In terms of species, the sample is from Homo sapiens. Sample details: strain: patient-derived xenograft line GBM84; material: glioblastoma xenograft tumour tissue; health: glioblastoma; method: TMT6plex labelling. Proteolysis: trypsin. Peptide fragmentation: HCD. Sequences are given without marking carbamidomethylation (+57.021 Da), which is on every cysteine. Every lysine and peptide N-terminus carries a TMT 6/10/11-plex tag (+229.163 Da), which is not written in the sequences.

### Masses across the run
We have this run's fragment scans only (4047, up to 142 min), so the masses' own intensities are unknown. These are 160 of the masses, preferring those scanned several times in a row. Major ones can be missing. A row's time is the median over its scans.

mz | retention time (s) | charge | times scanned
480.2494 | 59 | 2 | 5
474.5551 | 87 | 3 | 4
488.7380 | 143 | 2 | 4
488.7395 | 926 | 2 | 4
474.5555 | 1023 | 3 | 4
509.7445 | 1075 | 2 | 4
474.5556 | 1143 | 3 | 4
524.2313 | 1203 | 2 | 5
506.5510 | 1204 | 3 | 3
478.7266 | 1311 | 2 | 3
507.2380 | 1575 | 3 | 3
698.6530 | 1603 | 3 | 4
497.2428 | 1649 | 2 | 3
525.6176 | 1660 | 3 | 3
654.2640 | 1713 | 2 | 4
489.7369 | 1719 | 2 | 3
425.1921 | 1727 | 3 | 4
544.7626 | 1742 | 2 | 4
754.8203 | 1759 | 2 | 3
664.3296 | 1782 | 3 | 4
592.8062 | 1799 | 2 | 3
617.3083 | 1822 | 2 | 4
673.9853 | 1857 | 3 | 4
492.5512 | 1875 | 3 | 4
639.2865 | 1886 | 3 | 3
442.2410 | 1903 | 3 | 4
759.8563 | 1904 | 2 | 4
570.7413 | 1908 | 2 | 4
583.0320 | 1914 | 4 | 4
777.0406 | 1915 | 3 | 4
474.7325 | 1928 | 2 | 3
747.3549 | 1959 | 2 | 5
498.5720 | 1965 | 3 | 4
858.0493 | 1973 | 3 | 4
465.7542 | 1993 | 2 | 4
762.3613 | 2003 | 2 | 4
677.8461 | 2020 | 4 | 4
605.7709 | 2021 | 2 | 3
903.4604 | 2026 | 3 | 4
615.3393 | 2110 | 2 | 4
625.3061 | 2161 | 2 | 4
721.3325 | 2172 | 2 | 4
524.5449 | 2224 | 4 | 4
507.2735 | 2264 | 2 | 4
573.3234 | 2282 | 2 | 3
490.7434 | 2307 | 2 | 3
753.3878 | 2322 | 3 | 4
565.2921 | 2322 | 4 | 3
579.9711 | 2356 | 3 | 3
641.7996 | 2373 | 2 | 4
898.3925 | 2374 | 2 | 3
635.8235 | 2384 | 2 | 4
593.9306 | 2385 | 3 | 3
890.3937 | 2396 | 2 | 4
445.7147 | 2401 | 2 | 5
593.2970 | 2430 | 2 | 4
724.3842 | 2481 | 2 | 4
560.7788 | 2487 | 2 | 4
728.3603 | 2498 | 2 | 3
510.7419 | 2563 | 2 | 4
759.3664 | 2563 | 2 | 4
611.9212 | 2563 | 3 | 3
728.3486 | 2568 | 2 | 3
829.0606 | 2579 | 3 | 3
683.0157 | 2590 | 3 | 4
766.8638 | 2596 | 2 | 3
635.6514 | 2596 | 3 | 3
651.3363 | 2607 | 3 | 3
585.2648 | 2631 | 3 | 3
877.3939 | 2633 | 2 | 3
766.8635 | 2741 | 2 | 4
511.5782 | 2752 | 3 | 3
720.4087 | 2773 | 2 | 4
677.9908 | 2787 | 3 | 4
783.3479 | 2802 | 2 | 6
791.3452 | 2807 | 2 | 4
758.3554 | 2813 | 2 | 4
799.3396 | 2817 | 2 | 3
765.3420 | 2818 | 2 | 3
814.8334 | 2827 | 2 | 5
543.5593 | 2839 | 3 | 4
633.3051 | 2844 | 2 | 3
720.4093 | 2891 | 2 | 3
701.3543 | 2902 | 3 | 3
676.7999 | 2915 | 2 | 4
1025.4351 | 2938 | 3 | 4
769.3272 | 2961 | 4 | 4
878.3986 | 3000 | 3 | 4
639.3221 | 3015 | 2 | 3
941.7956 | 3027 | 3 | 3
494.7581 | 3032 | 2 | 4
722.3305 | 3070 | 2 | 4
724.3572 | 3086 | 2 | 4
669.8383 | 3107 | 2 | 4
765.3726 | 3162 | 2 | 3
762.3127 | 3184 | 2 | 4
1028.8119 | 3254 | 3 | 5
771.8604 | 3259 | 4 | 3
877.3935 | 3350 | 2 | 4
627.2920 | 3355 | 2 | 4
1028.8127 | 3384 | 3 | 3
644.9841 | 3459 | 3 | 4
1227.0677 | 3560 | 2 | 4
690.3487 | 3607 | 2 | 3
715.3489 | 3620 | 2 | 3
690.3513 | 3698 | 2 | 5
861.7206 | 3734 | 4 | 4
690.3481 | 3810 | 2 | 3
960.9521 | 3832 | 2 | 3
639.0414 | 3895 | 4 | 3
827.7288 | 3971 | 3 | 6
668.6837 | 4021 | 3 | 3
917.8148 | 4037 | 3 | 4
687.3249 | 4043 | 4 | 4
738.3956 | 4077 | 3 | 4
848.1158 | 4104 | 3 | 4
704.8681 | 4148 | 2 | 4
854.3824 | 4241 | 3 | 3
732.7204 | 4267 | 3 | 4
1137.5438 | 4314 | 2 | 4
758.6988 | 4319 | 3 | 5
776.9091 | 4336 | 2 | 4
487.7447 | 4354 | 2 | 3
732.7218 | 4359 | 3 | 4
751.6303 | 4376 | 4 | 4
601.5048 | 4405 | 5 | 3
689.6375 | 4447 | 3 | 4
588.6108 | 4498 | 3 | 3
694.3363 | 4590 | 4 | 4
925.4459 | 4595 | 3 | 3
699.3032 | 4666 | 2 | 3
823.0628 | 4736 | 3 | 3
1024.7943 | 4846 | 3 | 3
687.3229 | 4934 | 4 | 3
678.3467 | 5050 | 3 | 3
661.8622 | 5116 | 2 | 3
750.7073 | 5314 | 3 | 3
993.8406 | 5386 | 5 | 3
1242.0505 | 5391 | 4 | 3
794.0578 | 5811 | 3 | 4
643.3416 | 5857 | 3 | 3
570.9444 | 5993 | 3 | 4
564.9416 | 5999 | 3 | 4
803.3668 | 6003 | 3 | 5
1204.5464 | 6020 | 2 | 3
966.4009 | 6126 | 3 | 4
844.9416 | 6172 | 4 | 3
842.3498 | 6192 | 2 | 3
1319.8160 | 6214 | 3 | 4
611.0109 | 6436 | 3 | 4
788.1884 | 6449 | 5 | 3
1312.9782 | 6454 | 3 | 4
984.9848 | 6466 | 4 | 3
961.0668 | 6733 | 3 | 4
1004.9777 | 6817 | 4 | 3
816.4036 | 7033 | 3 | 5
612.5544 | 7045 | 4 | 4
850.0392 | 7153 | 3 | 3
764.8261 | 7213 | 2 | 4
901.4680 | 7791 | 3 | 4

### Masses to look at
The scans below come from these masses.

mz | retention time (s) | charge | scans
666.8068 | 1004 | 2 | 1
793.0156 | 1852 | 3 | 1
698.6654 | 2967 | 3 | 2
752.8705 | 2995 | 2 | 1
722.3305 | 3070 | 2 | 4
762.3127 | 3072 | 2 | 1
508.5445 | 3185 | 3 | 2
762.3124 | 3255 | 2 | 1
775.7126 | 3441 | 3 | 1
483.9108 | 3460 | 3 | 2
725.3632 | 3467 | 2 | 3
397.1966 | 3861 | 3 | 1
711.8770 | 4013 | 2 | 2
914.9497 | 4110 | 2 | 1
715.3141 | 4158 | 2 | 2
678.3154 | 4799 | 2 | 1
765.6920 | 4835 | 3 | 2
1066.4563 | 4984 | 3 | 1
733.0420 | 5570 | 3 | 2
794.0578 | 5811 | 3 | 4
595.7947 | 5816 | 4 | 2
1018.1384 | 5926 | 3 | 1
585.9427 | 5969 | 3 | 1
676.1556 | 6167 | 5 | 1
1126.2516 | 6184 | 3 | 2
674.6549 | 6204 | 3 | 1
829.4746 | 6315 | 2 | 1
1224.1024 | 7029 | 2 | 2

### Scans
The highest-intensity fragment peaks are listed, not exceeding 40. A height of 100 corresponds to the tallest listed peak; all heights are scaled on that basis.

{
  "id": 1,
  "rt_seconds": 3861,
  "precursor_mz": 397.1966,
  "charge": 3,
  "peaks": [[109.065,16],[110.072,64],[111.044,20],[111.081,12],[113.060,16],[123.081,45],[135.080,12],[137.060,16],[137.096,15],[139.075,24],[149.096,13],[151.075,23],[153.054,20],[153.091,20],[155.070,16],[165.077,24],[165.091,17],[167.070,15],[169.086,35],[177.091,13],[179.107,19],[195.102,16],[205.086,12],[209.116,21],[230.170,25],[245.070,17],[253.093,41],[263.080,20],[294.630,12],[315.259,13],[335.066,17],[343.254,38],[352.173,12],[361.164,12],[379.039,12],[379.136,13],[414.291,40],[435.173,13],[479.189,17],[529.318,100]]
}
Suggested sequence: IDAPEQQC - fairly high
What each peak is: 529.318 -> b3 | 343.254 -> b1 | 230.170 -> tag ion | 315.259 -> a1 | 435.173 -> y3

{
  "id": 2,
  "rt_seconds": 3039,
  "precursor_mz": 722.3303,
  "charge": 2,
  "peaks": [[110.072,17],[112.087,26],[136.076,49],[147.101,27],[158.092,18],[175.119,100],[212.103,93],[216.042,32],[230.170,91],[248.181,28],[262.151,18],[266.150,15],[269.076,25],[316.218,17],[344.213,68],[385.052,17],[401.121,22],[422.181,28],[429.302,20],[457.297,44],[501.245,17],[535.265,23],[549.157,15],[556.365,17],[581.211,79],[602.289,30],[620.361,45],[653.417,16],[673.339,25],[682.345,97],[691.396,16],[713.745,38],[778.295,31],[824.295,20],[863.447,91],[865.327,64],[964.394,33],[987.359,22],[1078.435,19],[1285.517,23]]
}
Suggested sequence: NLYAGDYY(+79.97)R - fairly high; alternatively NLYAGDY(+79.97)YR - very low
Positional isomers that this scan does not fully resolve.
What each peak is (first sequence): 175.119 -> y1 | 863.447 -> b6 | 230.170 -> tag ion | 581.211 -> y3 | 344.213 -> b1 | 136.076 -> Imm-Y | 620.361 -> b3 | 457.297 -> b2 | 216.042 -> Imm-Y(ph) | 112.087 -> Imm-R-NH3 | 673.339 -> prec-H3PO4^2+ | 401.121 -> y2-NH3 | 987.359 -> y7 | 824.295 -> y6 | 429.302 -> a2 | 158.092 -> y1-NH3 | 316.218 -> a1 | 691.396 -> b4

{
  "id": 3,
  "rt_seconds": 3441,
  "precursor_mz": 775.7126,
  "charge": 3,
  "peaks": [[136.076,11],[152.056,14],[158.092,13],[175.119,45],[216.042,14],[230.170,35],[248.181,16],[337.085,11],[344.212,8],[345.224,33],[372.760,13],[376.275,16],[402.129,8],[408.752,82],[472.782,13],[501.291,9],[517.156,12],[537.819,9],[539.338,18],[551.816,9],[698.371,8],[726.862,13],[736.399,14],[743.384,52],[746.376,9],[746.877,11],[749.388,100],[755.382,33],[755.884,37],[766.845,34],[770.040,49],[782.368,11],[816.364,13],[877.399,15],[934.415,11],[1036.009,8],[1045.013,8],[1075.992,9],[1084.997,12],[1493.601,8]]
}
Suggested sequence: NKDQGTYEDY(+79.97)VEGLR - fairly high; alternatively NKDQGTY(+79.97)EDYVEGLR - very low
Positional isomers that this scan does not fully resolve.
What each peak is (first sequence): 408.752 -> b3^2+ | 770.040 -> prec-NH3^3+ | 175.119 -> y1 | 755.884 -> b9^2+ M+1 | 230.170 -> tag ion | 345.224 -> y3 | 755.382 -> b9^2+ | 216.042 -> Imm-Y(ph) | 472.782 -> b4^2+ | 816.364 -> y6 | 158.092 -> y1-NH3 | 136.076 -> Imm-Y | 746.877 -> b9-H2O^2+ M+1 | 501.291 -> b5^2+ | 746.376 -> b9-H2O^2+ | 551.816 -> b6^2+ | 344.212 -> b1

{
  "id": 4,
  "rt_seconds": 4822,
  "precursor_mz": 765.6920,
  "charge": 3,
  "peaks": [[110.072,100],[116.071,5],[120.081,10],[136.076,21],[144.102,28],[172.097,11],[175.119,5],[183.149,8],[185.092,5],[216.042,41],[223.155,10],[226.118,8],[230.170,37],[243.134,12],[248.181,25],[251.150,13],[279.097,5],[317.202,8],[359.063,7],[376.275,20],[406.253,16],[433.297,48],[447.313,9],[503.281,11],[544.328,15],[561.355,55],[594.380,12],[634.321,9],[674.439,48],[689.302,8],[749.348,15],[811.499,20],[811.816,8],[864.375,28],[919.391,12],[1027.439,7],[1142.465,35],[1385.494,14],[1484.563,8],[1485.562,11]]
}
Suggested sequence: SWMDDYDY(+79.97)VHLQGK - high
What each peak is: 110.072 -> Imm-H | 561.355 -> y3 | 433.297 -> y2 | 674.439 -> y4 | 216.042 -> Imm-Y(ph) | 230.170 -> tag ion | 1142.465 -> b7 | 864.375 -> b5 | 136.076 -> Imm-Y | 811.499 -> y5 | 376.275 -> y1 | 406.253 -> y5^2+ | 544.328 -> y3-NH3 | 749.348 -> b4 | 1385.494 -> b8 | 251.150 -> internal-HL | 503.281 -> b2 | 1485.562 -> b9 M+1 | 223.155 -> internal-HL-CO | 634.321 -> b3 | 1484.563 -> b9 | 317.202 -> b1 | 1027.439 -> b6 | 359.063 -> internal-DY(+79.97) | 279.097 -> internal-DY

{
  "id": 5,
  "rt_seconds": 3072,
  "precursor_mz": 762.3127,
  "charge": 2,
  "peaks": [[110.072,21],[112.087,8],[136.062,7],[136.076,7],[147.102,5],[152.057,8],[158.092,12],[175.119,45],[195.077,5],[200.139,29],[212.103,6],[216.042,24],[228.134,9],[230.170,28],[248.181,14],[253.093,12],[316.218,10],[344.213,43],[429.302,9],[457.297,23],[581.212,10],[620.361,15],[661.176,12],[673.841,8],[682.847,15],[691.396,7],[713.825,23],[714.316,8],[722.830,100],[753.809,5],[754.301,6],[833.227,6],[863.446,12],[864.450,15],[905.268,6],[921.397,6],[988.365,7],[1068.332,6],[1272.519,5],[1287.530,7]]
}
Against scan 2, the neutral mass is about 79.96 Da heavier. Shared peaks include scan 2's b1, b2, b3, b4, b6 and y1. Shifted by that mass: scan 2's y3 to 661.176.
Suggested sequence: NLYAGDY(+79.97)Y(+79.97)R - high
What each peak is: 175.119 -> y1 | 344.213 -> b1 | 230.170 -> tag ion | 216.042 -> Imm-Y(ph) | 457.297 -> b2 | 620.361 -> b3 | 863.446 -> b6 | 661.176 -> y3 | 158.092 -> y1-NH3 | 316.218 -> a1 | 429.302 -> a2 | 112.087 -> Imm-R-NH3 | 691.396 -> b4 | 136.076 -> Imm-Y | 833.227 -> y5

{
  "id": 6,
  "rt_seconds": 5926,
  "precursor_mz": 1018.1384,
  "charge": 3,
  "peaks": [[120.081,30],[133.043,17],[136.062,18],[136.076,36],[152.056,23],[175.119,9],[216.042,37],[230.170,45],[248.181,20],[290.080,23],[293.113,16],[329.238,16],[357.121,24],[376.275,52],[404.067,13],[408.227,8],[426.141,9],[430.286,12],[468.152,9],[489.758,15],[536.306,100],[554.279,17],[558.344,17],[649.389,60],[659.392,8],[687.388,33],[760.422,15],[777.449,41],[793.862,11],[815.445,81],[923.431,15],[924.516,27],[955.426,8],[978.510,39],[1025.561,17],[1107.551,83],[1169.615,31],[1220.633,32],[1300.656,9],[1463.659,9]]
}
Suggested sequence: VTQEQYELY(+79.97)CEMGSTFQLCK - high
What each peak is: 536.306 -> y2 | 1107.551 -> b7 | 815.445 -> b5 | 649.389 -> y3 | 376.275 -> y1 | 230.170 -> tag ion | 777.449 -> y4 | 978.510 -> b6 | 216.042 -> Imm-Y(ph) | 136.076 -> Imm-Y | 687.388 -> b4 | 1220.633 -> b8 | 1169.615 -> y8 | 120.081 -> Imm-F | 924.516 -> y5 | 357.121 -> internal-LY(+79.97) | 290.080 -> internal-CE | 133.043 -> Imm-C(cam) | 1025.561 -> y6 | 558.344 -> b3 | 293.113 -> internal-YE | 329.238 -> b1 | 760.422 -> y4-NH3 | 404.067 -> internal-Y(+79.97)C | 430.286 -> b2 | 1463.659 -> b9 | 1300.656 -> y9 | 659.392 -> a4

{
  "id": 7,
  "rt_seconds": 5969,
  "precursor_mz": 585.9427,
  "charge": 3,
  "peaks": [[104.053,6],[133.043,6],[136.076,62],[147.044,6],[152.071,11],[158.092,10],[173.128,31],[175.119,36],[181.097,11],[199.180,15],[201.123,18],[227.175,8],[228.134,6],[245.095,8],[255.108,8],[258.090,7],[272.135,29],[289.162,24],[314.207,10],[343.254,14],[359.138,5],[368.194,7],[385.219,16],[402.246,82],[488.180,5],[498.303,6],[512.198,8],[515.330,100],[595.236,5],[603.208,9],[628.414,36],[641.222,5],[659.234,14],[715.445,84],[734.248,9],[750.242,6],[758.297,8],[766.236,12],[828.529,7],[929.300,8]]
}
Suggested sequence: unidentified

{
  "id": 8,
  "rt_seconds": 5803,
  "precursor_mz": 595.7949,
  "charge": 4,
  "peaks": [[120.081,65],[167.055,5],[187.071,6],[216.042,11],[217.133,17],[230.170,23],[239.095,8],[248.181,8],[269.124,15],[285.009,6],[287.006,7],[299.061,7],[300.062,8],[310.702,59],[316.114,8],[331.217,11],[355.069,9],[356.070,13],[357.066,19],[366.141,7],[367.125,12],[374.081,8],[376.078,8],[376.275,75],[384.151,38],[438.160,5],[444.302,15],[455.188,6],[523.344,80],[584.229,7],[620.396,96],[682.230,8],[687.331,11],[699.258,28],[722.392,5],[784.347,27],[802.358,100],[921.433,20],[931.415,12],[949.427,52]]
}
Suggested sequence: TLY(+79.97)DFPGNDAEDLPFK - high
What each peak is: 802.358 -> b4 | 620.396 -> y3 | 523.344 -> y2 | 376.275 -> y1 | 120.081 -> Imm-F | 310.702 -> y3^2+ | 949.427 -> b5 | 384.151 -> internal-PGND | 784.347 -> b4-H2O | 230.170 -> tag ion | 921.433 -> a5 | 444.302 -> b2 | 269.124 -> internal-PGN | 931.415 -> b5-H2O | 687.331 -> b3 | 216.042 -> Imm-Y(ph) | 331.217 -> b1 | 316.114 -> internal-DAE | 584.229 -> internal-PGNDAE | 455.188 -> internal-PGNDA | 187.071 -> internal-DA

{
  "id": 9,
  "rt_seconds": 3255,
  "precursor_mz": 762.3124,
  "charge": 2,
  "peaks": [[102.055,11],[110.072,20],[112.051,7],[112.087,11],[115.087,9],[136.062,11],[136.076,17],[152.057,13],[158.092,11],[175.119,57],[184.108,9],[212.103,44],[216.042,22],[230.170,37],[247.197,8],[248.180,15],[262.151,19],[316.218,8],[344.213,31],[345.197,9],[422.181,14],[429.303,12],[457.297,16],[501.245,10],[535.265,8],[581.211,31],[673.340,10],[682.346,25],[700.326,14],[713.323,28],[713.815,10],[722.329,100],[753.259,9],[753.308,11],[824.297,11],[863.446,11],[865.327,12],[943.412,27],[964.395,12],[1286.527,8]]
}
The same precursor as scan 5, but 3 min later. A modification may sit on another residue here, which would move the fragments between the two sites. Shared peaks include scan 5's b1, b2 and y1.
Suggested sequence: NLY(+79.97)AGDYY(+79.97)R - low; alternatively NLY(+79.97)AGDY(+79.97)YR - low
Positional isomers that this scan does not fully resolve.
What each peak is (first sequence): 175.119 -> y1 | 230.170 -> tag ion | 581.211 -> y3 | 344.213 -> b1 | 713.323 -> prec-H3PO4^2+ | 943.412 -> b6 | 216.042 -> Imm-Y(ph) | 136.076 -> Imm-Y | 457.297 -> b2 | 700.326 -> b3 | 429.303 -> a2 | 753.308 -> prec-H2O^2+ | 158.092 -> y1-NH3 | 824.297 -> y6 | 112.087 -> Imm-R-NH3 | 753.259 -> y5 | 316.218 -> a1

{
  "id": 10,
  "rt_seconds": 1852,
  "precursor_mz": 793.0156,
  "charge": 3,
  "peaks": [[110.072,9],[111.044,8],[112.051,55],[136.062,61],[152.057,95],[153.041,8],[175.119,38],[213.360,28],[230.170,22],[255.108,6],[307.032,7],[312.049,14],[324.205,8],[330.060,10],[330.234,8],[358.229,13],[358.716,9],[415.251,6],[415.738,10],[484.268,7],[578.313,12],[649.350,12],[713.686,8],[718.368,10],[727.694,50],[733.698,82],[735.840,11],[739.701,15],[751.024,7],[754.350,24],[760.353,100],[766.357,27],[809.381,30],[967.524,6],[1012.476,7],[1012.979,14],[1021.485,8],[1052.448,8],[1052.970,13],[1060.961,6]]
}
Suggested sequence: QGYACPYY(+79.97)HNS(+79.97)KDR - low; alternatively QGYACPY(+79.97)YHNS(+79.97)KDR - low
Positional isomers that this scan does not fully resolve.
What each peak is (first sequence): 760.353 -> prec-H3PO4^3+ | 175.119 -> y1 | 809.381 -> b5 | 230.170 -> tag ion | 358.229 -> b1 | 1052.970 -> b13-H3PO4^2+ | 649.350 -> b4 | 578.313 -> b3 | 735.840 -> y9-H3PO4^2+ | 415.738 -> y5-H3PO4^2+ | 358.716 -> y4-H3PO4^2+ | 110.072 -> Imm-H | 324.205 -> y3^2+ | 330.234 -> a1 | 484.268 -> y6-H3PO4^2+ | 415.251 -> b2 | 967.524 -> y6-H3PO4

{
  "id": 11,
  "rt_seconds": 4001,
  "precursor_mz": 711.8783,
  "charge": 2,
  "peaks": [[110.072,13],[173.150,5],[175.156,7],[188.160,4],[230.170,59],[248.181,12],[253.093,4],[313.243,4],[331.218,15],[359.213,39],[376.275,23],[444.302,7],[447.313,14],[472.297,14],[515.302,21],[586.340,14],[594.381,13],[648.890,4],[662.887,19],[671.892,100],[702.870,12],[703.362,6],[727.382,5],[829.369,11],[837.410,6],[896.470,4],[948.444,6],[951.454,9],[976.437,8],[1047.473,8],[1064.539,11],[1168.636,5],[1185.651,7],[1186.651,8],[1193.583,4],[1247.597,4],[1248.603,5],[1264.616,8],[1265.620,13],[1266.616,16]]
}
Suggested sequence: ELNY(+79.97)FAK - high
What each peak is: 230.170 -> tag ion | 359.213 -> b1 | 376.275 -> y1 | 662.887 -> prec-H3PO4^2+ | 331.218 -> a1 | 447.313 -> y2 | 586.340 -> b3 | 472.297 -> b2 | 594.381 -> y3 | 702.870 -> prec-H2O^2+ | 1064.539 -> y6 | 829.369 -> b4 | 951.454 -> y5 | 976.437 -> b5 | 1047.473 -> b6 | 444.302 -> a2 | 837.410 -> y4 | 703.362 -> prec-NH3^2+ | 948.444 -> a5

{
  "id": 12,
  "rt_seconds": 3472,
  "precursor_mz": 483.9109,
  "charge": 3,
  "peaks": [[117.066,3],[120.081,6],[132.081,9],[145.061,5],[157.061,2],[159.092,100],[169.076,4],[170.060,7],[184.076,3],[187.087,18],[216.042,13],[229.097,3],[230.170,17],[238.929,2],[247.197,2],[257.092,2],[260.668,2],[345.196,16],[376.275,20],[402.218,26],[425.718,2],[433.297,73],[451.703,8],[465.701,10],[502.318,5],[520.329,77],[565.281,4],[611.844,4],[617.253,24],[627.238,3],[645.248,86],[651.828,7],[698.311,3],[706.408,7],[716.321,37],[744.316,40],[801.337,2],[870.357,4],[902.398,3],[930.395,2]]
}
Suggested sequence: DGY(+79.97)VWSGK - high
What each peak is: 159.092 -> Imm-W | 645.248 -> b3 | 520.329 -> y3 | 433.297 -> y2 | 744.316 -> b4 | 716.321 -> a4 | 402.218 -> b2 | 617.253 -> a3 | 376.275 -> y1 | 230.170 -> tag ion | 345.196 -> b1 | 216.042 -> Imm-Y(ph) | 706.408 -> y4 | 145.061 -> internal-SG | 502.318 -> y3-H2O | 627.238 -> b3-H2O | 902.398 -> a5 | 117.066 -> internal-SG-CO | 930.395 -> b5 | 260.668 -> y3^2+

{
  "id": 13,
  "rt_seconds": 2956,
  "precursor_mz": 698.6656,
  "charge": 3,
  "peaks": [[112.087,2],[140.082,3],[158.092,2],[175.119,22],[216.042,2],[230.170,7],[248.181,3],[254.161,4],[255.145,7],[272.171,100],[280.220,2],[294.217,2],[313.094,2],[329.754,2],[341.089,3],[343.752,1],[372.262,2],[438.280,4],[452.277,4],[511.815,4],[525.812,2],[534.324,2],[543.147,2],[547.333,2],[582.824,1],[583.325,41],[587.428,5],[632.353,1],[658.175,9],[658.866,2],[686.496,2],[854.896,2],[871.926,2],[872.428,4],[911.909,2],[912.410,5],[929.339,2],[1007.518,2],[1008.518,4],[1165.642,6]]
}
Suggested sequence: KVGCFDPY(+79.97)SDDPR - fairly high
What each peak is: 272.171 -> y2 | 583.325 -> b6^2+ | 175.119 -> y1 | 658.175 -> internal-PY(+79.97)SDD | 255.145 -> y2-NH3 | 230.170 -> tag ion | 1165.642 -> b6 | 587.428 -> b1 | 452.277 -> b4^2+ | 254.161 -> y2-H2O | 341.089 -> internal-PY(+79.97) | 911.909 -> b11^2+ | 158.092 -> y1-NH3 | 313.094 -> internal-PY(+79.97)-CO | 525.812 -> b5^2+ | 929.339 -> y7 | 216.042 -> Imm-Y(ph) | 543.147 -> internal-DPY(+79.97)S | 372.262 -> b3^2+ | 686.496 -> b2 | 294.217 -> b1^2+ | 112.087 -> Imm-R-NH3 | 343.752 -> b2^2+

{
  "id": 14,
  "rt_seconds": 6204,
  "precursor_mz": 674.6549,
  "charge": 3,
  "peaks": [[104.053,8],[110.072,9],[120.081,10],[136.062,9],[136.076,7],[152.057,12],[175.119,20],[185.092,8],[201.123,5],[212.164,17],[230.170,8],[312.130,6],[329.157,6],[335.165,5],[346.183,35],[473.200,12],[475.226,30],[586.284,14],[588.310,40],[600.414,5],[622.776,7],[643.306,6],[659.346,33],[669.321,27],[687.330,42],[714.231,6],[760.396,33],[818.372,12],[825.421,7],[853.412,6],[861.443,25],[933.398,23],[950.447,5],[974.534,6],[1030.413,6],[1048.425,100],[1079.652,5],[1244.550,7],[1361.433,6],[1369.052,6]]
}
Suggested sequence: Y(+79.97)LTMDDLTTALEGNR - high
What each peak is: 1048.425 -> b6 | 687.330 -> b3 | 588.310 -> y5 | 346.183 -> y3 | 659.346 -> y6 | 760.396 -> y7 | 475.226 -> y4 | 669.321 -> b3-H2O | 861.443 -> y8 | 933.398 -> b5 | 175.119 -> y1 | 586.284 -> b2 | 818.372 -> b4 | 473.200 -> b1 | 230.170 -> tag ion | 104.053 -> Imm-M | 1244.550 -> b8-H2O | 136.076 -> Imm-Y | 974.534 -> y9 | 1030.413 -> b6-H2O | 329.157 -> y3-NH3

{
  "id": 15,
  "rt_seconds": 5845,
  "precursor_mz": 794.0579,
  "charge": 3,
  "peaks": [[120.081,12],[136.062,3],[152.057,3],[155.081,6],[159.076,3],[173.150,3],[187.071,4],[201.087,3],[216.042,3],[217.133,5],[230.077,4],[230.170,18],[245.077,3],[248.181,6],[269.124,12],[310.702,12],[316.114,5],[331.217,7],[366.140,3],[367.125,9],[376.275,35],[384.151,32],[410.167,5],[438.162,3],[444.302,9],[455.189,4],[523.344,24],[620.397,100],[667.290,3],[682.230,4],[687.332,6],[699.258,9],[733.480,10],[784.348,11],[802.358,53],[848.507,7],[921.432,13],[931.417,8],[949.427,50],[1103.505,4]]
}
The same neutral mass as scan 8, in a different charge state. Recurring here: that scan's b2, b3, b4, b5, y1, y2, y3 and y3^2+.
Suggested sequence: TLY(+79.97)DFPGNDAEDLPFK - high
What each peak is: 620.397 -> y3 | 802.358 -> b4 | 949.427 -> b5 | 376.275 -> y1 | 384.151 -> internal-PGND | 523.344 -> y2 | 230.170 -> tag ion | 921.432 -> a5 | 120.081 -> Imm-F | 310.702 -> y3^2+ | 269.124 -> internal-PGN | 784.348 -> b4-H2O | 733.480 -> y4 | 444.302 -> b2 | 931.417 -> b5-H2O | 848.507 -> y5 | 331.217 -> b1 | 155.081 -> internal-PG | 687.332 -> b3 | 316.114 -> internal-DAE | 455.189 -> internal-PGNDA | 1103.505 -> b7 | 230.077 -> internal-ND | 187.071 -> internal-DA | 245.077 -> internal-ED | 216.042 -> Imm-Y(ph) | 159.076 -> internal-DA-CO | 201.087 -> internal-AE

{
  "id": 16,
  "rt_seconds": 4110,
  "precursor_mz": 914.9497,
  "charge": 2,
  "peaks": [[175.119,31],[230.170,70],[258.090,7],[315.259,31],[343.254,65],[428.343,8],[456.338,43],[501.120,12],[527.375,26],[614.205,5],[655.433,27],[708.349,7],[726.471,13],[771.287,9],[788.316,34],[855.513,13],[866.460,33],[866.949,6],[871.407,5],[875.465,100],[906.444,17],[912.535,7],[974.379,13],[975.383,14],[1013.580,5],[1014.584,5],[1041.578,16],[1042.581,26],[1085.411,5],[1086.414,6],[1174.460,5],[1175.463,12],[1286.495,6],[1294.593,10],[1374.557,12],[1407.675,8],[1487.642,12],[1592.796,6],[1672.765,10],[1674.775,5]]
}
Suggested sequence: LLAQAEGEPCY(+79.97)IR - high
What each peak is: 230.170 -> tag ion | 343.254 -> b1 | 456.338 -> b2 | 788.316 -> y5 | 315.259 -> a1 | 175.119 -> y1 | 655.433 -> b4 | 527.375 -> b3 | 1041.578 -> b8 | 975.383 -> y7 M+1 | 974.379 -> y7 | 855.513 -> b6 | 726.471 -> b5 | 501.120 -> internal-PCY(+79.97) | 771.287 -> y5-NH3 | 428.343 -> a2 | 258.090 -> internal-PC | 912.535 -> b7 | 1086.414 -> y8-H2O M+1 | 1014.584 -> a8 M+1 | 1174.460 -> y9 | 1085.411 -> y8-H2O | 1013.580 -> a8 | 614.205 -> internal-PCY(+79.97)I

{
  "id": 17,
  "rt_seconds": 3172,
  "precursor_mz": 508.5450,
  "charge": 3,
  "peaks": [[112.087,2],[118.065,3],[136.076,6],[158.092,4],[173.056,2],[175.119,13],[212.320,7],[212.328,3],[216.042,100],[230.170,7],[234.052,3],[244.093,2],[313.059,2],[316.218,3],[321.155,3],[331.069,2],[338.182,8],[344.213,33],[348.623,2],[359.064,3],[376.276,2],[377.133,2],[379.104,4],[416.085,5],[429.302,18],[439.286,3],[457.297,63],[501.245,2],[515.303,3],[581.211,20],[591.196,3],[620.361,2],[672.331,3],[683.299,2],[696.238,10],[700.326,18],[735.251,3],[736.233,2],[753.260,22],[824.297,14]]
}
The same neutral mass as scan 5, at another charge, but 2 min later. A modification may sit on another residue here, which would move the fragments between the two sites. Recurring here: scan 5's b1, b2 and y1.
Suggested sequence: NLY(+79.97)AGDY(+79.97)YR - high
What each peak is: 216.042 -> Imm-Y(ph) | 457.297 -> b2 | 344.213 -> b1 | 753.260 -> y5 | 581.211 -> y3 | 700.326 -> b3 | 429.302 -> a2 | 824.297 -> y6 | 175.119 -> y1 | 696.238 -> y4 | 338.182 -> y2 | 230.170 -> tag ion | 136.076 -> Imm-Y | 416.085 -> internal-GDY(+79.97) | 158.092 -> y1-NH3 | 316.218 -> a1 | 735.251 -> y5-H2O | 321.155 -> y2-NH3 | 359.064 -> internal-DY(+79.97) | 672.331 -> a3 | 439.286 -> b2-H2O | 173.056 -> internal-GD | 348.623 -> y4^2+ | 683.299 -> b3-NH3 | 377.133 -> y5^2+ | 331.069 -> internal-DY(+79.97)-CO | 112.087 -> Imm-R-NH3 | 244.093 -> internal-AGD | 736.233 -> y5-NH3

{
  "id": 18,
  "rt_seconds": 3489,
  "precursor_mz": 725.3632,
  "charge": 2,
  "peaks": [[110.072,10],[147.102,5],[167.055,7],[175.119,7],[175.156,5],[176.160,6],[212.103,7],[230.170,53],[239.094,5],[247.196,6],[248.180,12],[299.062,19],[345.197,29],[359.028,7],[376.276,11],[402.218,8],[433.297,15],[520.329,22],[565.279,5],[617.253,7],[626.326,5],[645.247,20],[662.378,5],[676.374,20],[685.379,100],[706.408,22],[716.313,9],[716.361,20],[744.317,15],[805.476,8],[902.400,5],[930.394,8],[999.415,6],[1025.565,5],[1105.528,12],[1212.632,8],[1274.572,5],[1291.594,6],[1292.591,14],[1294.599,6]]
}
Same neutral mass as scan 12, in a different charge state and at about the same time. Shared peaks include scan 12's b2, b3, b4, b5, y1, y2, y3 and y4.
Suggested sequence: DGY(+79.97)VWSGK - high
What each peak is: 230.170 -> tag ion | 345.197 -> b1 | 520.329 -> y3 | 706.408 -> y4 | 676.374 -> prec-H3PO4^2+ | 645.247 -> b3 | 716.361 -> prec-H2O^2+ | 433.297 -> y2 | 744.317 -> b4 | 1105.528 -> y7 | 376.276 -> y1 | 805.476 -> y5 | 930.394 -> b5 | 402.218 -> b2 | 617.253 -> a3 | 999.415 -> b6-H2O | 902.400 -> a5

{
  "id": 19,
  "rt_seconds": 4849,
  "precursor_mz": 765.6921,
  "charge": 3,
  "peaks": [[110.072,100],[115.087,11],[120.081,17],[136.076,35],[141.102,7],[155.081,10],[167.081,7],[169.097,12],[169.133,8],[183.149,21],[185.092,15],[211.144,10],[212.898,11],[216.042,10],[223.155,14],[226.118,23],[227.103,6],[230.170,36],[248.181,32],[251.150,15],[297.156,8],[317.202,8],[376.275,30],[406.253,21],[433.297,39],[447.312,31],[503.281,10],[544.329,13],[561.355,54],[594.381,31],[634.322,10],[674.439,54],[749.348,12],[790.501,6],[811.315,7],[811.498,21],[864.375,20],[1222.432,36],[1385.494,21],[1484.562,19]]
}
The same precursor as scan 4 and at about the same time. A modification may sit on another residue here, which would move the fragments between the two sites. The peaks in common include scan 4's b8, b9, y1, y2, y3, y4, y5 and y5^2+.
Suggested sequence: SWMDDY(+79.97)DYVHLQGK - fairly high
What each peak is: 110.072 -> Imm-H | 674.439 -> y4 | 561.355 -> y3 | 433.297 -> y2 | 230.170 -> tag ion | 1222.432 -> b7 | 136.076 -> Imm-Y | 376.275 -> y1 | 406.253 -> y5^2+ | 811.498 -> y5 | 1385.494 -> b8 | 864.375 -> b5 | 1484.562 -> b9 | 251.150 -> internal-HL | 223.155 -> internal-HL-CO | 544.329 -> y3-NH3 | 749.348 -> b4 | 634.322 -> b3 | 503.281 -> b2 | 216.042 -> Imm-Y(ph) | 317.202 -> b1 | 811.315 -> b10^2+

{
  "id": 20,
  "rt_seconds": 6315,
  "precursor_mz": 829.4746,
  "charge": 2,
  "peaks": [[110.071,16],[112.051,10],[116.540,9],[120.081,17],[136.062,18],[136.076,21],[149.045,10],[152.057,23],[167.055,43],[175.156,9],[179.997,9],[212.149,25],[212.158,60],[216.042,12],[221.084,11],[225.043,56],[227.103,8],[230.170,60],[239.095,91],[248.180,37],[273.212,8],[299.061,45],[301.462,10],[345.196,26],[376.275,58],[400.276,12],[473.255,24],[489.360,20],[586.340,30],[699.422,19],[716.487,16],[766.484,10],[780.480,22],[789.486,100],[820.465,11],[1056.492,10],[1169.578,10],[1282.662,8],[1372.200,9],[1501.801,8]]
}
Suggested sequence: DQLIY(+79.97)NLLK - high
What each peak is: 230.170 -> tag ion | 376.275 -> y1 | 586.340 -> b3 | 345.196 -> b1 | 473.255 -> b2 | 780.480 -> prec-H3PO4^2+ | 136.076 -> Imm-Y | 489.360 -> y2 | 699.422 -> b4 | 716.487 -> y4 | 216.042 -> Imm-Y(ph) | 820.465 -> prec-H2O^2+ | 1056.492 -> b6 | 1169.578 -> b7 | 1282.662 -> b8

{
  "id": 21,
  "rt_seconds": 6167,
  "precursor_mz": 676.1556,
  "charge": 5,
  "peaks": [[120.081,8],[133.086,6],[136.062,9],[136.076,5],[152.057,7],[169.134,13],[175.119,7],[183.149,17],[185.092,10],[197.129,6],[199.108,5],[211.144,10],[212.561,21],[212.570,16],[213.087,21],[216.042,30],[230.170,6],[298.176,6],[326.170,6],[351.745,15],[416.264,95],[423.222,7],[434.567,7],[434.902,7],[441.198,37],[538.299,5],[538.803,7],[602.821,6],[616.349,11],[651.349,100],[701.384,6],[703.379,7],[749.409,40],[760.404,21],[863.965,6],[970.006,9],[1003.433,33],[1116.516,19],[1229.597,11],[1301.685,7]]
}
Suggested sequence: LSADSGY(+79.97)IIPLPDIDPVPEEEDLGKR - fairly high
What each peak is: 651.349 -> y9^2+ | 749.409 -> y11^2+ | 441.198 -> internal-PDID | 1003.433 -> b7 | 216.042 -> Imm-Y(ph) | 760.404 -> b6 | 213.087 -> internal-PD | 1116.516 -> b8 | 183.149 -> internal-IP-CO | 351.745 -> y4^2+ | 169.134 -> internal-PV-CO | 616.349 -> b4 | 1229.597 -> b9 | 185.092 -> internal-PD-CO | 211.144 -> internal-IP | 434.902 -> y9^3+ M+1 | 423.222 -> internal-PLPD | 538.803 -> y7^2+ M+1 | 434.567 -> y9^3+ | 1301.685 -> y9 | 175.119 -> y1 | 703.379 -> b5 | 326.170 -> internal-LPD | 197.129 -> internal-PV | 602.821 -> y8^2+ | 230.170 -> tag ion | 538.299 -> y7^2+ | 136.076 -> Imm-Y

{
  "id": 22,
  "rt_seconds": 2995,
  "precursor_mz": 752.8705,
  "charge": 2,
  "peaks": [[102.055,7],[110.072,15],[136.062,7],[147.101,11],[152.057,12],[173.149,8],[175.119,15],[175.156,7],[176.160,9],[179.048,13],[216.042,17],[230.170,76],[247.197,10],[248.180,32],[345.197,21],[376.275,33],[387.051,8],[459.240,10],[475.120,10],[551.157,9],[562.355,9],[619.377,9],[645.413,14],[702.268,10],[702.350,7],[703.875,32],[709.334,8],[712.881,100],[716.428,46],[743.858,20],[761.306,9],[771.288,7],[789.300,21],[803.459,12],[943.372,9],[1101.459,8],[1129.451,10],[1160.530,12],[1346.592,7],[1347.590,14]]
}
Suggested sequence: DNY(+79.97)SPGWK - high
What each peak is: 230.170 -> tag ion | 716.428 -> y4 | 376.275 -> y1 | 703.875 -> prec-H3PO4^2+ | 345.197 -> b1 | 789.300 -> b4 | 743.858 -> prec-H2O^2+ | 216.042 -> Imm-Y(ph) | 803.459 -> y5 | 1160.530 -> y7 | 459.240 -> b2 | 702.268 -> b3 | 1129.451 -> b7 | 562.355 -> y2 | 761.306 -> a4 | 619.377 -> y3 | 943.372 -> b6 | 1101.459 -> a7 | 771.288 -> b4-H2O

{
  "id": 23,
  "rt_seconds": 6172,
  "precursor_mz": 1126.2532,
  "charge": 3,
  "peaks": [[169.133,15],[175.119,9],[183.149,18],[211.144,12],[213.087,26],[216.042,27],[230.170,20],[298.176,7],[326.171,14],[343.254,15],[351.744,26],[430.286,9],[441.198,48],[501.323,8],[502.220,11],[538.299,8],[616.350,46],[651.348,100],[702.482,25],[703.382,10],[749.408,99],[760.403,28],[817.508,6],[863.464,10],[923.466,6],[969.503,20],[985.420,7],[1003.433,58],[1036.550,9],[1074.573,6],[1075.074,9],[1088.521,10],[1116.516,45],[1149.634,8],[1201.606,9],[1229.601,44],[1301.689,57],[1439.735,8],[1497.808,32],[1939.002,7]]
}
Same neutral mass as scan 21, in a different charge state and at about the same time. Recurring here: that scan's b8, b9, y1, y4^2+, y7^2+, y9, y9^2+ and y11^2+.
Suggested sequence: LSADSGY(+79.97)IIPLPDIDPVPEEEDLGKR - high
What each peak is: 651.348 -> y9^2+ | 749.408 -> y11^2+ | 1003.433 -> b7 | 1301.689 -> y9 | 441.198 -> internal-PDID | 616.350 -> b4 | 1116.516 -> b8 | 1229.601 -> b9 | 1497.808 -> y11 | 760.403 -> b6 | 216.042 -> Imm-Y(ph) | 213.087 -> internal-PD | 351.744 -> y4^2+ | 702.482 -> y4 | 969.503 -> y15^2+ | 230.170 -> tag ion | 183.149 -> internal-IP-CO | 343.254 -> b1 | 326.171 -> internal-LPD | 211.144 -> internal-IP | 863.464 -> y13^2+ | 1088.521 -> a8 | 703.382 -> b5 | 430.286 -> b2 | 1075.074 -> y17^2+ M+1 | 175.119 -> y1 | 1201.606 -> a9 | 501.323 -> b3 | 1439.735 -> b11 | 538.299 -> y7^2+ | 985.420 -> b7-H2O | 817.508 -> y5 | 1074.573 -> y17^2+

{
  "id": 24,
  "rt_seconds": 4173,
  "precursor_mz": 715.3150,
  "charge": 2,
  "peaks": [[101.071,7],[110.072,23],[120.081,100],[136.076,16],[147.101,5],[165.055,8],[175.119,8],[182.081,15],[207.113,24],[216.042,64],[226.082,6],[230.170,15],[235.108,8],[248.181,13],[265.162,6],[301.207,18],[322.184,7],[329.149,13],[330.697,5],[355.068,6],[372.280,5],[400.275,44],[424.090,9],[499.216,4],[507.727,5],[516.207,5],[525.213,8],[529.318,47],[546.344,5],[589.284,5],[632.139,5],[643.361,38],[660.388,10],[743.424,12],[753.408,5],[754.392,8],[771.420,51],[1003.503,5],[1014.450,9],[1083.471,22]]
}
Suggested sequence: AVENQY(+79.97)SFY - high
What each peak is: 120.081 -> Imm-F | 216.042 -> Imm-Y(ph) | 771.420 -> b5 | 529.318 -> b3 | 400.275 -> b2 | 643.361 -> b4 | 207.113 -> internal-SF-CO | 1083.471 -> b7-H2O | 301.207 -> b1 | 136.076 -> Imm-Y | 182.081 -> y1 | 230.170 -> tag ion | 329.149 -> y2 | 743.424 -> a5 | 1014.450 -> b6 | 235.108 -> internal-SF | 754.392 -> b5-NH3 | 101.071 -> Imm-Q | 753.408 -> b5-H2O | 372.280 -> a2

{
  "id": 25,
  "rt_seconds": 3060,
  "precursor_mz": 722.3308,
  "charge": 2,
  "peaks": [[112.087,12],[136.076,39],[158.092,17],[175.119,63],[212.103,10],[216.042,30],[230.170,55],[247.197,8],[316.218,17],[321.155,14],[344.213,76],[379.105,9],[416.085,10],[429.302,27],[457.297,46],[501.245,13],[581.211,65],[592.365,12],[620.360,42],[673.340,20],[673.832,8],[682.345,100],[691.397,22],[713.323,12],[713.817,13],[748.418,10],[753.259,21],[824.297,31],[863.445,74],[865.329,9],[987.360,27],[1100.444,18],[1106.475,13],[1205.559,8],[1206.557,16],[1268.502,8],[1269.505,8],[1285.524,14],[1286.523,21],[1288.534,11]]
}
The same precursor as scan 2 and at about the same time. A modification may sit on another residue here, which would move the fragments between the two sites. The peaks in common include that scan's b2, b3, b4, b6, y1, y3, y6 and y7.
Suggested sequence: NLYAGDY(+79.97)YR - high
What each peak is: 344.213 -> b1 | 863.445 -> b6 | 581.211 -> y3 | 175.119 -> y1 | 230.170 -> tag ion | 457.297 -> b2 | 620.360 -> b3 | 136.076 -> Imm-Y | 824.297 -> y6 | 216.042 -> Imm-Y(ph) | 987.360 -> y7 | 429.302 -> a2 | 691.397 -> b4 | 753.259 -> y5 | 673.340 -> prec-H3PO4^2+ | 1100.444 -> y8 | 158.092 -> y1-NH3 | 316.218 -> a1 | 321.155 -> y2-NH3 | 713.817 -> prec-NH3^2+ | 1106.475 -> b7 | 112.087 -> Imm-R-NH3 | 713.323 -> prec-H2O^2+ | 592.365 -> a3 | 416.085 -> internal-GDY(+79.97) | 748.418 -> b5

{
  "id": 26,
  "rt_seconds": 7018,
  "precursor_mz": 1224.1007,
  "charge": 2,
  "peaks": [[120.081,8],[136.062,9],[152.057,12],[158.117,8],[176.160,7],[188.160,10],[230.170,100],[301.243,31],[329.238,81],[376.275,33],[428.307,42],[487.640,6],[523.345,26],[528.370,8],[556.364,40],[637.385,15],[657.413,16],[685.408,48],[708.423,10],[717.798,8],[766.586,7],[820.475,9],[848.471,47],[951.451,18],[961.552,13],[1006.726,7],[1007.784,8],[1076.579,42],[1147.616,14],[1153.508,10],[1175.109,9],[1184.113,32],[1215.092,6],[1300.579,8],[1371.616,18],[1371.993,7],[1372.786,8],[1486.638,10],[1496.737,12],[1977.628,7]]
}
Suggested sequence: VVQEYIDAFSDY(+79.97)ANFK - high
What each peak is: 230.170 -> tag ion | 329.238 -> b1 | 685.408 -> b4 | 848.471 -> b5 | 428.307 -> b2 | 1076.579 -> b7 | 556.364 -> b3 | 376.275 -> y1 | 301.243 -> a1 | 523.345 -> y2 | 1371.616 -> y9 | 951.451 -> y5 | 657.413 -> a4 | 637.385 -> y3 | 1147.616 -> b8 | 961.552 -> b6 | 1496.737 -> b11 | 1486.638 -> y10 | 1153.508 -> y7 | 708.423 -> y4 | 820.475 -> a5 | 1175.109 -> prec-H3PO4^2+ | 528.370 -> a3 | 1300.579 -> y8 | 120.081 -> Imm-F | 1215.092 -> prec-H2O^2+

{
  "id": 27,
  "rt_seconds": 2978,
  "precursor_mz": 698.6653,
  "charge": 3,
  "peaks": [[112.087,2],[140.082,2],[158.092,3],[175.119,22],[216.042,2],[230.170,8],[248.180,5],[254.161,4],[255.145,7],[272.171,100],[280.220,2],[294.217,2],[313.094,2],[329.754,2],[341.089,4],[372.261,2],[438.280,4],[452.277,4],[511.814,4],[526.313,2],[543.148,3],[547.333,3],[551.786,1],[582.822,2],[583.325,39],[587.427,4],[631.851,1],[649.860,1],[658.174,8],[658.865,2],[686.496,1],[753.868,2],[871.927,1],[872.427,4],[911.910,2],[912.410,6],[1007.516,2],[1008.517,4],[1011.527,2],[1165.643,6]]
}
The same precursor as scan 13 and at about the same time. Shared peaks include scan 13's b2, b3^2+, b4^2+, b6, b6^2+, b11^2+, y1 and y2.
Suggested sequence: KVGCFDPY(+79.97)SDDPR - fairly high
What each peak is: 272.171 -> y2 | 583.325 -> b6^2+ | 175.119 -> y1 | 658.174 -> internal-PY(+79.97)SDD | 230.170 -> tag ion | 255.145 -> y2-NH3 | 1165.643 -> b6 | 587.427 -> b1 | 341.089 -> internal-PY(+79.97) | 452.277 -> b4^2+ | 254.161 -> y2-H2O | 158.092 -> y1-NH3 | 543.148 -> internal-DPY(+79.97)S | 216.042 -> Imm-Y(ph) | 911.910 -> b11^2+ | 294.217 -> b1^2+ | 313.094 -> internal-PY(+79.97)-CO | 112.087 -> Imm-R-NH3 | 372.261 -> b3^2+ | 686.496 -> b2 | 631.851 -> b7^2+

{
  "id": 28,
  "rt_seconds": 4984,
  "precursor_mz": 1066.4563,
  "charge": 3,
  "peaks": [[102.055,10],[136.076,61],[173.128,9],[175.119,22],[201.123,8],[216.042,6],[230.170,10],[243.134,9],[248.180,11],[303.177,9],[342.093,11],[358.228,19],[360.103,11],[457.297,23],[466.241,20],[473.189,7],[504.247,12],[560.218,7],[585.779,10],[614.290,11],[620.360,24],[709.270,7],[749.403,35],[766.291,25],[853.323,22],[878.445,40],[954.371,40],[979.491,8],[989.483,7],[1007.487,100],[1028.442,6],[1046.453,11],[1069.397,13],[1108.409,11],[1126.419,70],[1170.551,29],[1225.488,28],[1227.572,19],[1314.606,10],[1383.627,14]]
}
Suggested sequence: QVYEEEYGSSLEDDVVGDTSGY(+79.97)YQR - fairly high
What each peak is: 1007.487 -> b6 | 1126.419 -> y9 | 136.076 -> Imm-Y | 878.445 -> b5 | 954.371 -> y7 | 749.403 -> b4 | 1170.551 -> b7 | 1225.488 -> y10 | 766.291 -> y5 | 620.360 -> b3 | 457.297 -> b2 | 853.323 -> y6 | 175.119 -> y1 | 466.241 -> y3 | 1227.572 -> b8 | 358.228 -> b1 | 1383.627 -> b10-H2O | 1069.397 -> y8 | 360.103 -> internal-EDD | 342.093 -> internal-EDD-H2O | 1108.409 -> y9-H2O | 1314.606 -> b9 | 102.055 -> Imm-E | 230.170 -> tag ion | 303.177 -> y2 | 243.134 -> internal-LE | 173.128 -> internal-SL-CO | 201.123 -> internal-SL | 979.491 -> a6 | 473.189 -> internal-LEDD | 709.270 -> y4 | 989.483 -> b6-H2O | 216.042 -> Imm-Y(ph)

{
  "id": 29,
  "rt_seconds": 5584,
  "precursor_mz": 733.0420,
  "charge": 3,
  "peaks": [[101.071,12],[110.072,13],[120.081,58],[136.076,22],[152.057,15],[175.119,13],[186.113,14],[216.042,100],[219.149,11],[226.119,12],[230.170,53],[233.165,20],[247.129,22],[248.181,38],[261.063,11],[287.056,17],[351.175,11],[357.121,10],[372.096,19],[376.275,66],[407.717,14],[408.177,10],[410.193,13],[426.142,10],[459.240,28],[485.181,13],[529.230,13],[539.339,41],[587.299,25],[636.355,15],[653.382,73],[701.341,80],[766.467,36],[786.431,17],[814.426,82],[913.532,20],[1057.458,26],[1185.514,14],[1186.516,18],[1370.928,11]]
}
Suggested sequence: NDQNLY(+79.97)QVFINYK - high
What each peak is: 216.042 -> Imm-Y(ph) | 814.426 -> b5 | 701.341 -> b4 | 653.382 -> y3 | 376.275 -> y1 | 120.081 -> Imm-F | 230.170 -> tag ion | 539.339 -> y2 | 766.467 -> y4 | 459.240 -> b2 | 1057.458 -> b6 | 587.299 -> b3 | 136.076 -> Imm-Y | 913.532 -> y5 | 372.096 -> internal-Y(+79.97)Q | 1186.516 -> b7 M+1 | 786.431 -> a5 | 636.355 -> y3-NH3 | 1185.514 -> b7 | 485.181 -> internal-LY(+79.97)Q | 101.071 -> Imm-Q | 357.121 -> internal-LY(+79.97)

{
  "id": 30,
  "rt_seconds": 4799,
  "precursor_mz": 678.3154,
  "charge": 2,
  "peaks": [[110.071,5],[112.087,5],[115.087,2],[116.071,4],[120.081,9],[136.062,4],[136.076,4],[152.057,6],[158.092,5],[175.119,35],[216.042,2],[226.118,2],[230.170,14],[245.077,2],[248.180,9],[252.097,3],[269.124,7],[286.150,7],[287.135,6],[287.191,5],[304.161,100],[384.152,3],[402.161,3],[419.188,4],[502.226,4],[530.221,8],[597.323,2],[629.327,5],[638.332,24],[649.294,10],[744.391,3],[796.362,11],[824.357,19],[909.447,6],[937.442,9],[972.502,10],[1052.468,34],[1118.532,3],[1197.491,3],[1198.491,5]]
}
Suggested sequence: GY(+79.97)FFLDER - high
What each peak is: 304.161 -> y2 | 175.119 -> y1 | 1052.468 -> b6 | 824.357 -> b4 | 230.170 -> tag ion | 796.362 -> a4 | 649.294 -> a3 | 120.081 -> Imm-F | 937.442 -> b5 | 530.221 -> b2 | 286.150 -> y2-H2O | 909.447 -> a5 | 287.135 -> y2-NH3 | 287.191 -> b1 | 158.092 -> y1-NH3 | 629.327 -> prec-H3PO4^2+ | 112.087 -> Imm-R-NH3 | 502.226 -> a2 | 419.188 -> y3 | 136.076 -> Imm-Y | 402.161 -> y3-NH3 | 245.077 -> internal-DE | 216.042 -> Imm-Y(ph)

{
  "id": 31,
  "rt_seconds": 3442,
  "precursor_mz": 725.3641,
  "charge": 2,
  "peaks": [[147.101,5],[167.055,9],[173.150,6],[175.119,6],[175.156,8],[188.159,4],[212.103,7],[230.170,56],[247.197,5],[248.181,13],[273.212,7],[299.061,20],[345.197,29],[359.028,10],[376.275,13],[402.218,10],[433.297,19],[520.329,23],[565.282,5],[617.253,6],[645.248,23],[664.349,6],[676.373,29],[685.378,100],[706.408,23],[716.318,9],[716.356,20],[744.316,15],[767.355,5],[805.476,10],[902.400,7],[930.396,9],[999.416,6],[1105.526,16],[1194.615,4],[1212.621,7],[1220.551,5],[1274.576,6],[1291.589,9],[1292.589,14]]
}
The same precursor as scan 18. Shared peaks include that scan's b4, b5, y1, y2, y3, y4, y5 and y7.
Suggested sequence: DGY(+79.97)VWSGK - high
What each peak is: 230.170 -> tag ion | 345.197 -> b1 | 676.373 -> prec-H3PO4^2+ | 520.329 -> y3 | 645.248 -> b3 | 706.408 -> y4 | 716.356 -> prec-H2O^2+ | 433.297 -> y2 | 1105.526 -> y7 | 744.316 -> b4 | 376.275 -> y1 | 805.476 -> y5 | 402.218 -> b2 | 716.318 -> a4 | 930.396 -> b5 | 902.400 -> a5 | 617.253 -> a3 | 999.416 -> b6-H2O

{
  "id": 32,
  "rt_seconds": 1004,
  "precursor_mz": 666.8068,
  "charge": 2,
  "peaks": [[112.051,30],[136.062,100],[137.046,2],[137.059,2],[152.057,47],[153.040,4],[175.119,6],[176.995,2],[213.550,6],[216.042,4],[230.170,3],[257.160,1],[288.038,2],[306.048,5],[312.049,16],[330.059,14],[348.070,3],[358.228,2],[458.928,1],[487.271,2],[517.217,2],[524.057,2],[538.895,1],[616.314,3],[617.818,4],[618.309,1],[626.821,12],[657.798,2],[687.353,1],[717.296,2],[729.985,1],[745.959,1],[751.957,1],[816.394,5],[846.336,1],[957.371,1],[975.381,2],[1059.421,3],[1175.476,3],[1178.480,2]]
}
Suggested sequence: QEEAEY(+79.97)VR - fairly high
What each peak is: 175.119 -> y1 | 816.394 -> b5 | 617.818 -> prec-H3PO4^2+ | 216.042 -> Imm-Y(ph) | 230.170 -> tag ion | 616.314 -> b3 | 1059.421 -> b6 | 517.217 -> y3 | 717.296 -> y5 | 657.798 -> prec-H2O^2+ | 487.271 -> b2 | 358.228 -> b1 | 975.381 -> y7 | 687.353 -> b4 | 257.160 -> y2-NH3 | 957.371 -> y7-H2O | 846.336 -> y6

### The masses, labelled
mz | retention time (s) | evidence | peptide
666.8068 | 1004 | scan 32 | QEEAEY(+79.97)VR
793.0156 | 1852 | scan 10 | QGYACPYY(+79.97)HNS(+79.97)KDR (site uncertain)
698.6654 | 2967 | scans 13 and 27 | KVGCFDPY(+79.97)SDDPR
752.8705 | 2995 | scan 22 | DNY(+79.97)SPGWK
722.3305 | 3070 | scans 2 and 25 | NLYAGDY(+79.97)YR
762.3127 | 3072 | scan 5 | NLYAGDY(+79.97)Y(+79.97)R
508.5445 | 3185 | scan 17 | NLY(+79.97)AGDY(+79.97)YR
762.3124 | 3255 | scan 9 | NLY(+79.97)AGDYY(+79.97)R (site uncertain)
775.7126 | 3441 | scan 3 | NKDQGTYEDY(+79.97)VEGLR (site uncertain)
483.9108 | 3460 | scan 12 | DGY(+79.97)VWSGK
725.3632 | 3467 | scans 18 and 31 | DGY(+79.97)VWSGK
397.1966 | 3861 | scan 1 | IDAPEQQC
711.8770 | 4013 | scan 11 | ELNY(+79.97)FAK
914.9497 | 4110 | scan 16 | LLAQAEGEPCY(+79.97)IR
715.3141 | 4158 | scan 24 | AVENQY(+79.97)SFY
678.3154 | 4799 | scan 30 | GY(+79.97)FFLDER
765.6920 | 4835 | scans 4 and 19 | SWMDDYDY(+79.97)VHLQGK
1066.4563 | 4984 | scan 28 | QVYEEEYGSSLEDDVVGDTSGY(+79.97)YQR
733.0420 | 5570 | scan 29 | NDQNLY(+79.97)QVFINYK
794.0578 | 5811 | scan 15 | TLY(+79.97)DFPGNDAEDLPFK
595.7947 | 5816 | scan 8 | TLY(+79.97)DFPGNDAEDLPFK
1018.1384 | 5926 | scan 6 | VTQEQYELY(+79.97)CEMGSTFQLCK
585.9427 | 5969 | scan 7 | unknown
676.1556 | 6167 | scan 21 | LSADSGY(+79.97)IIPLPDIDPVPEEEDLGKR
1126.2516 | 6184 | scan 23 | LSADSGY(+79.97)IIPLPDIDPVPEEEDLGKR
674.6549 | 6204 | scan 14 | Y(+79.97)LTMDDLTTALEGNR
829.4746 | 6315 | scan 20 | DQLIY(+79.97)NLLK
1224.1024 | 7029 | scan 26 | VVQEYIDAFSDY(+79.97)ANFK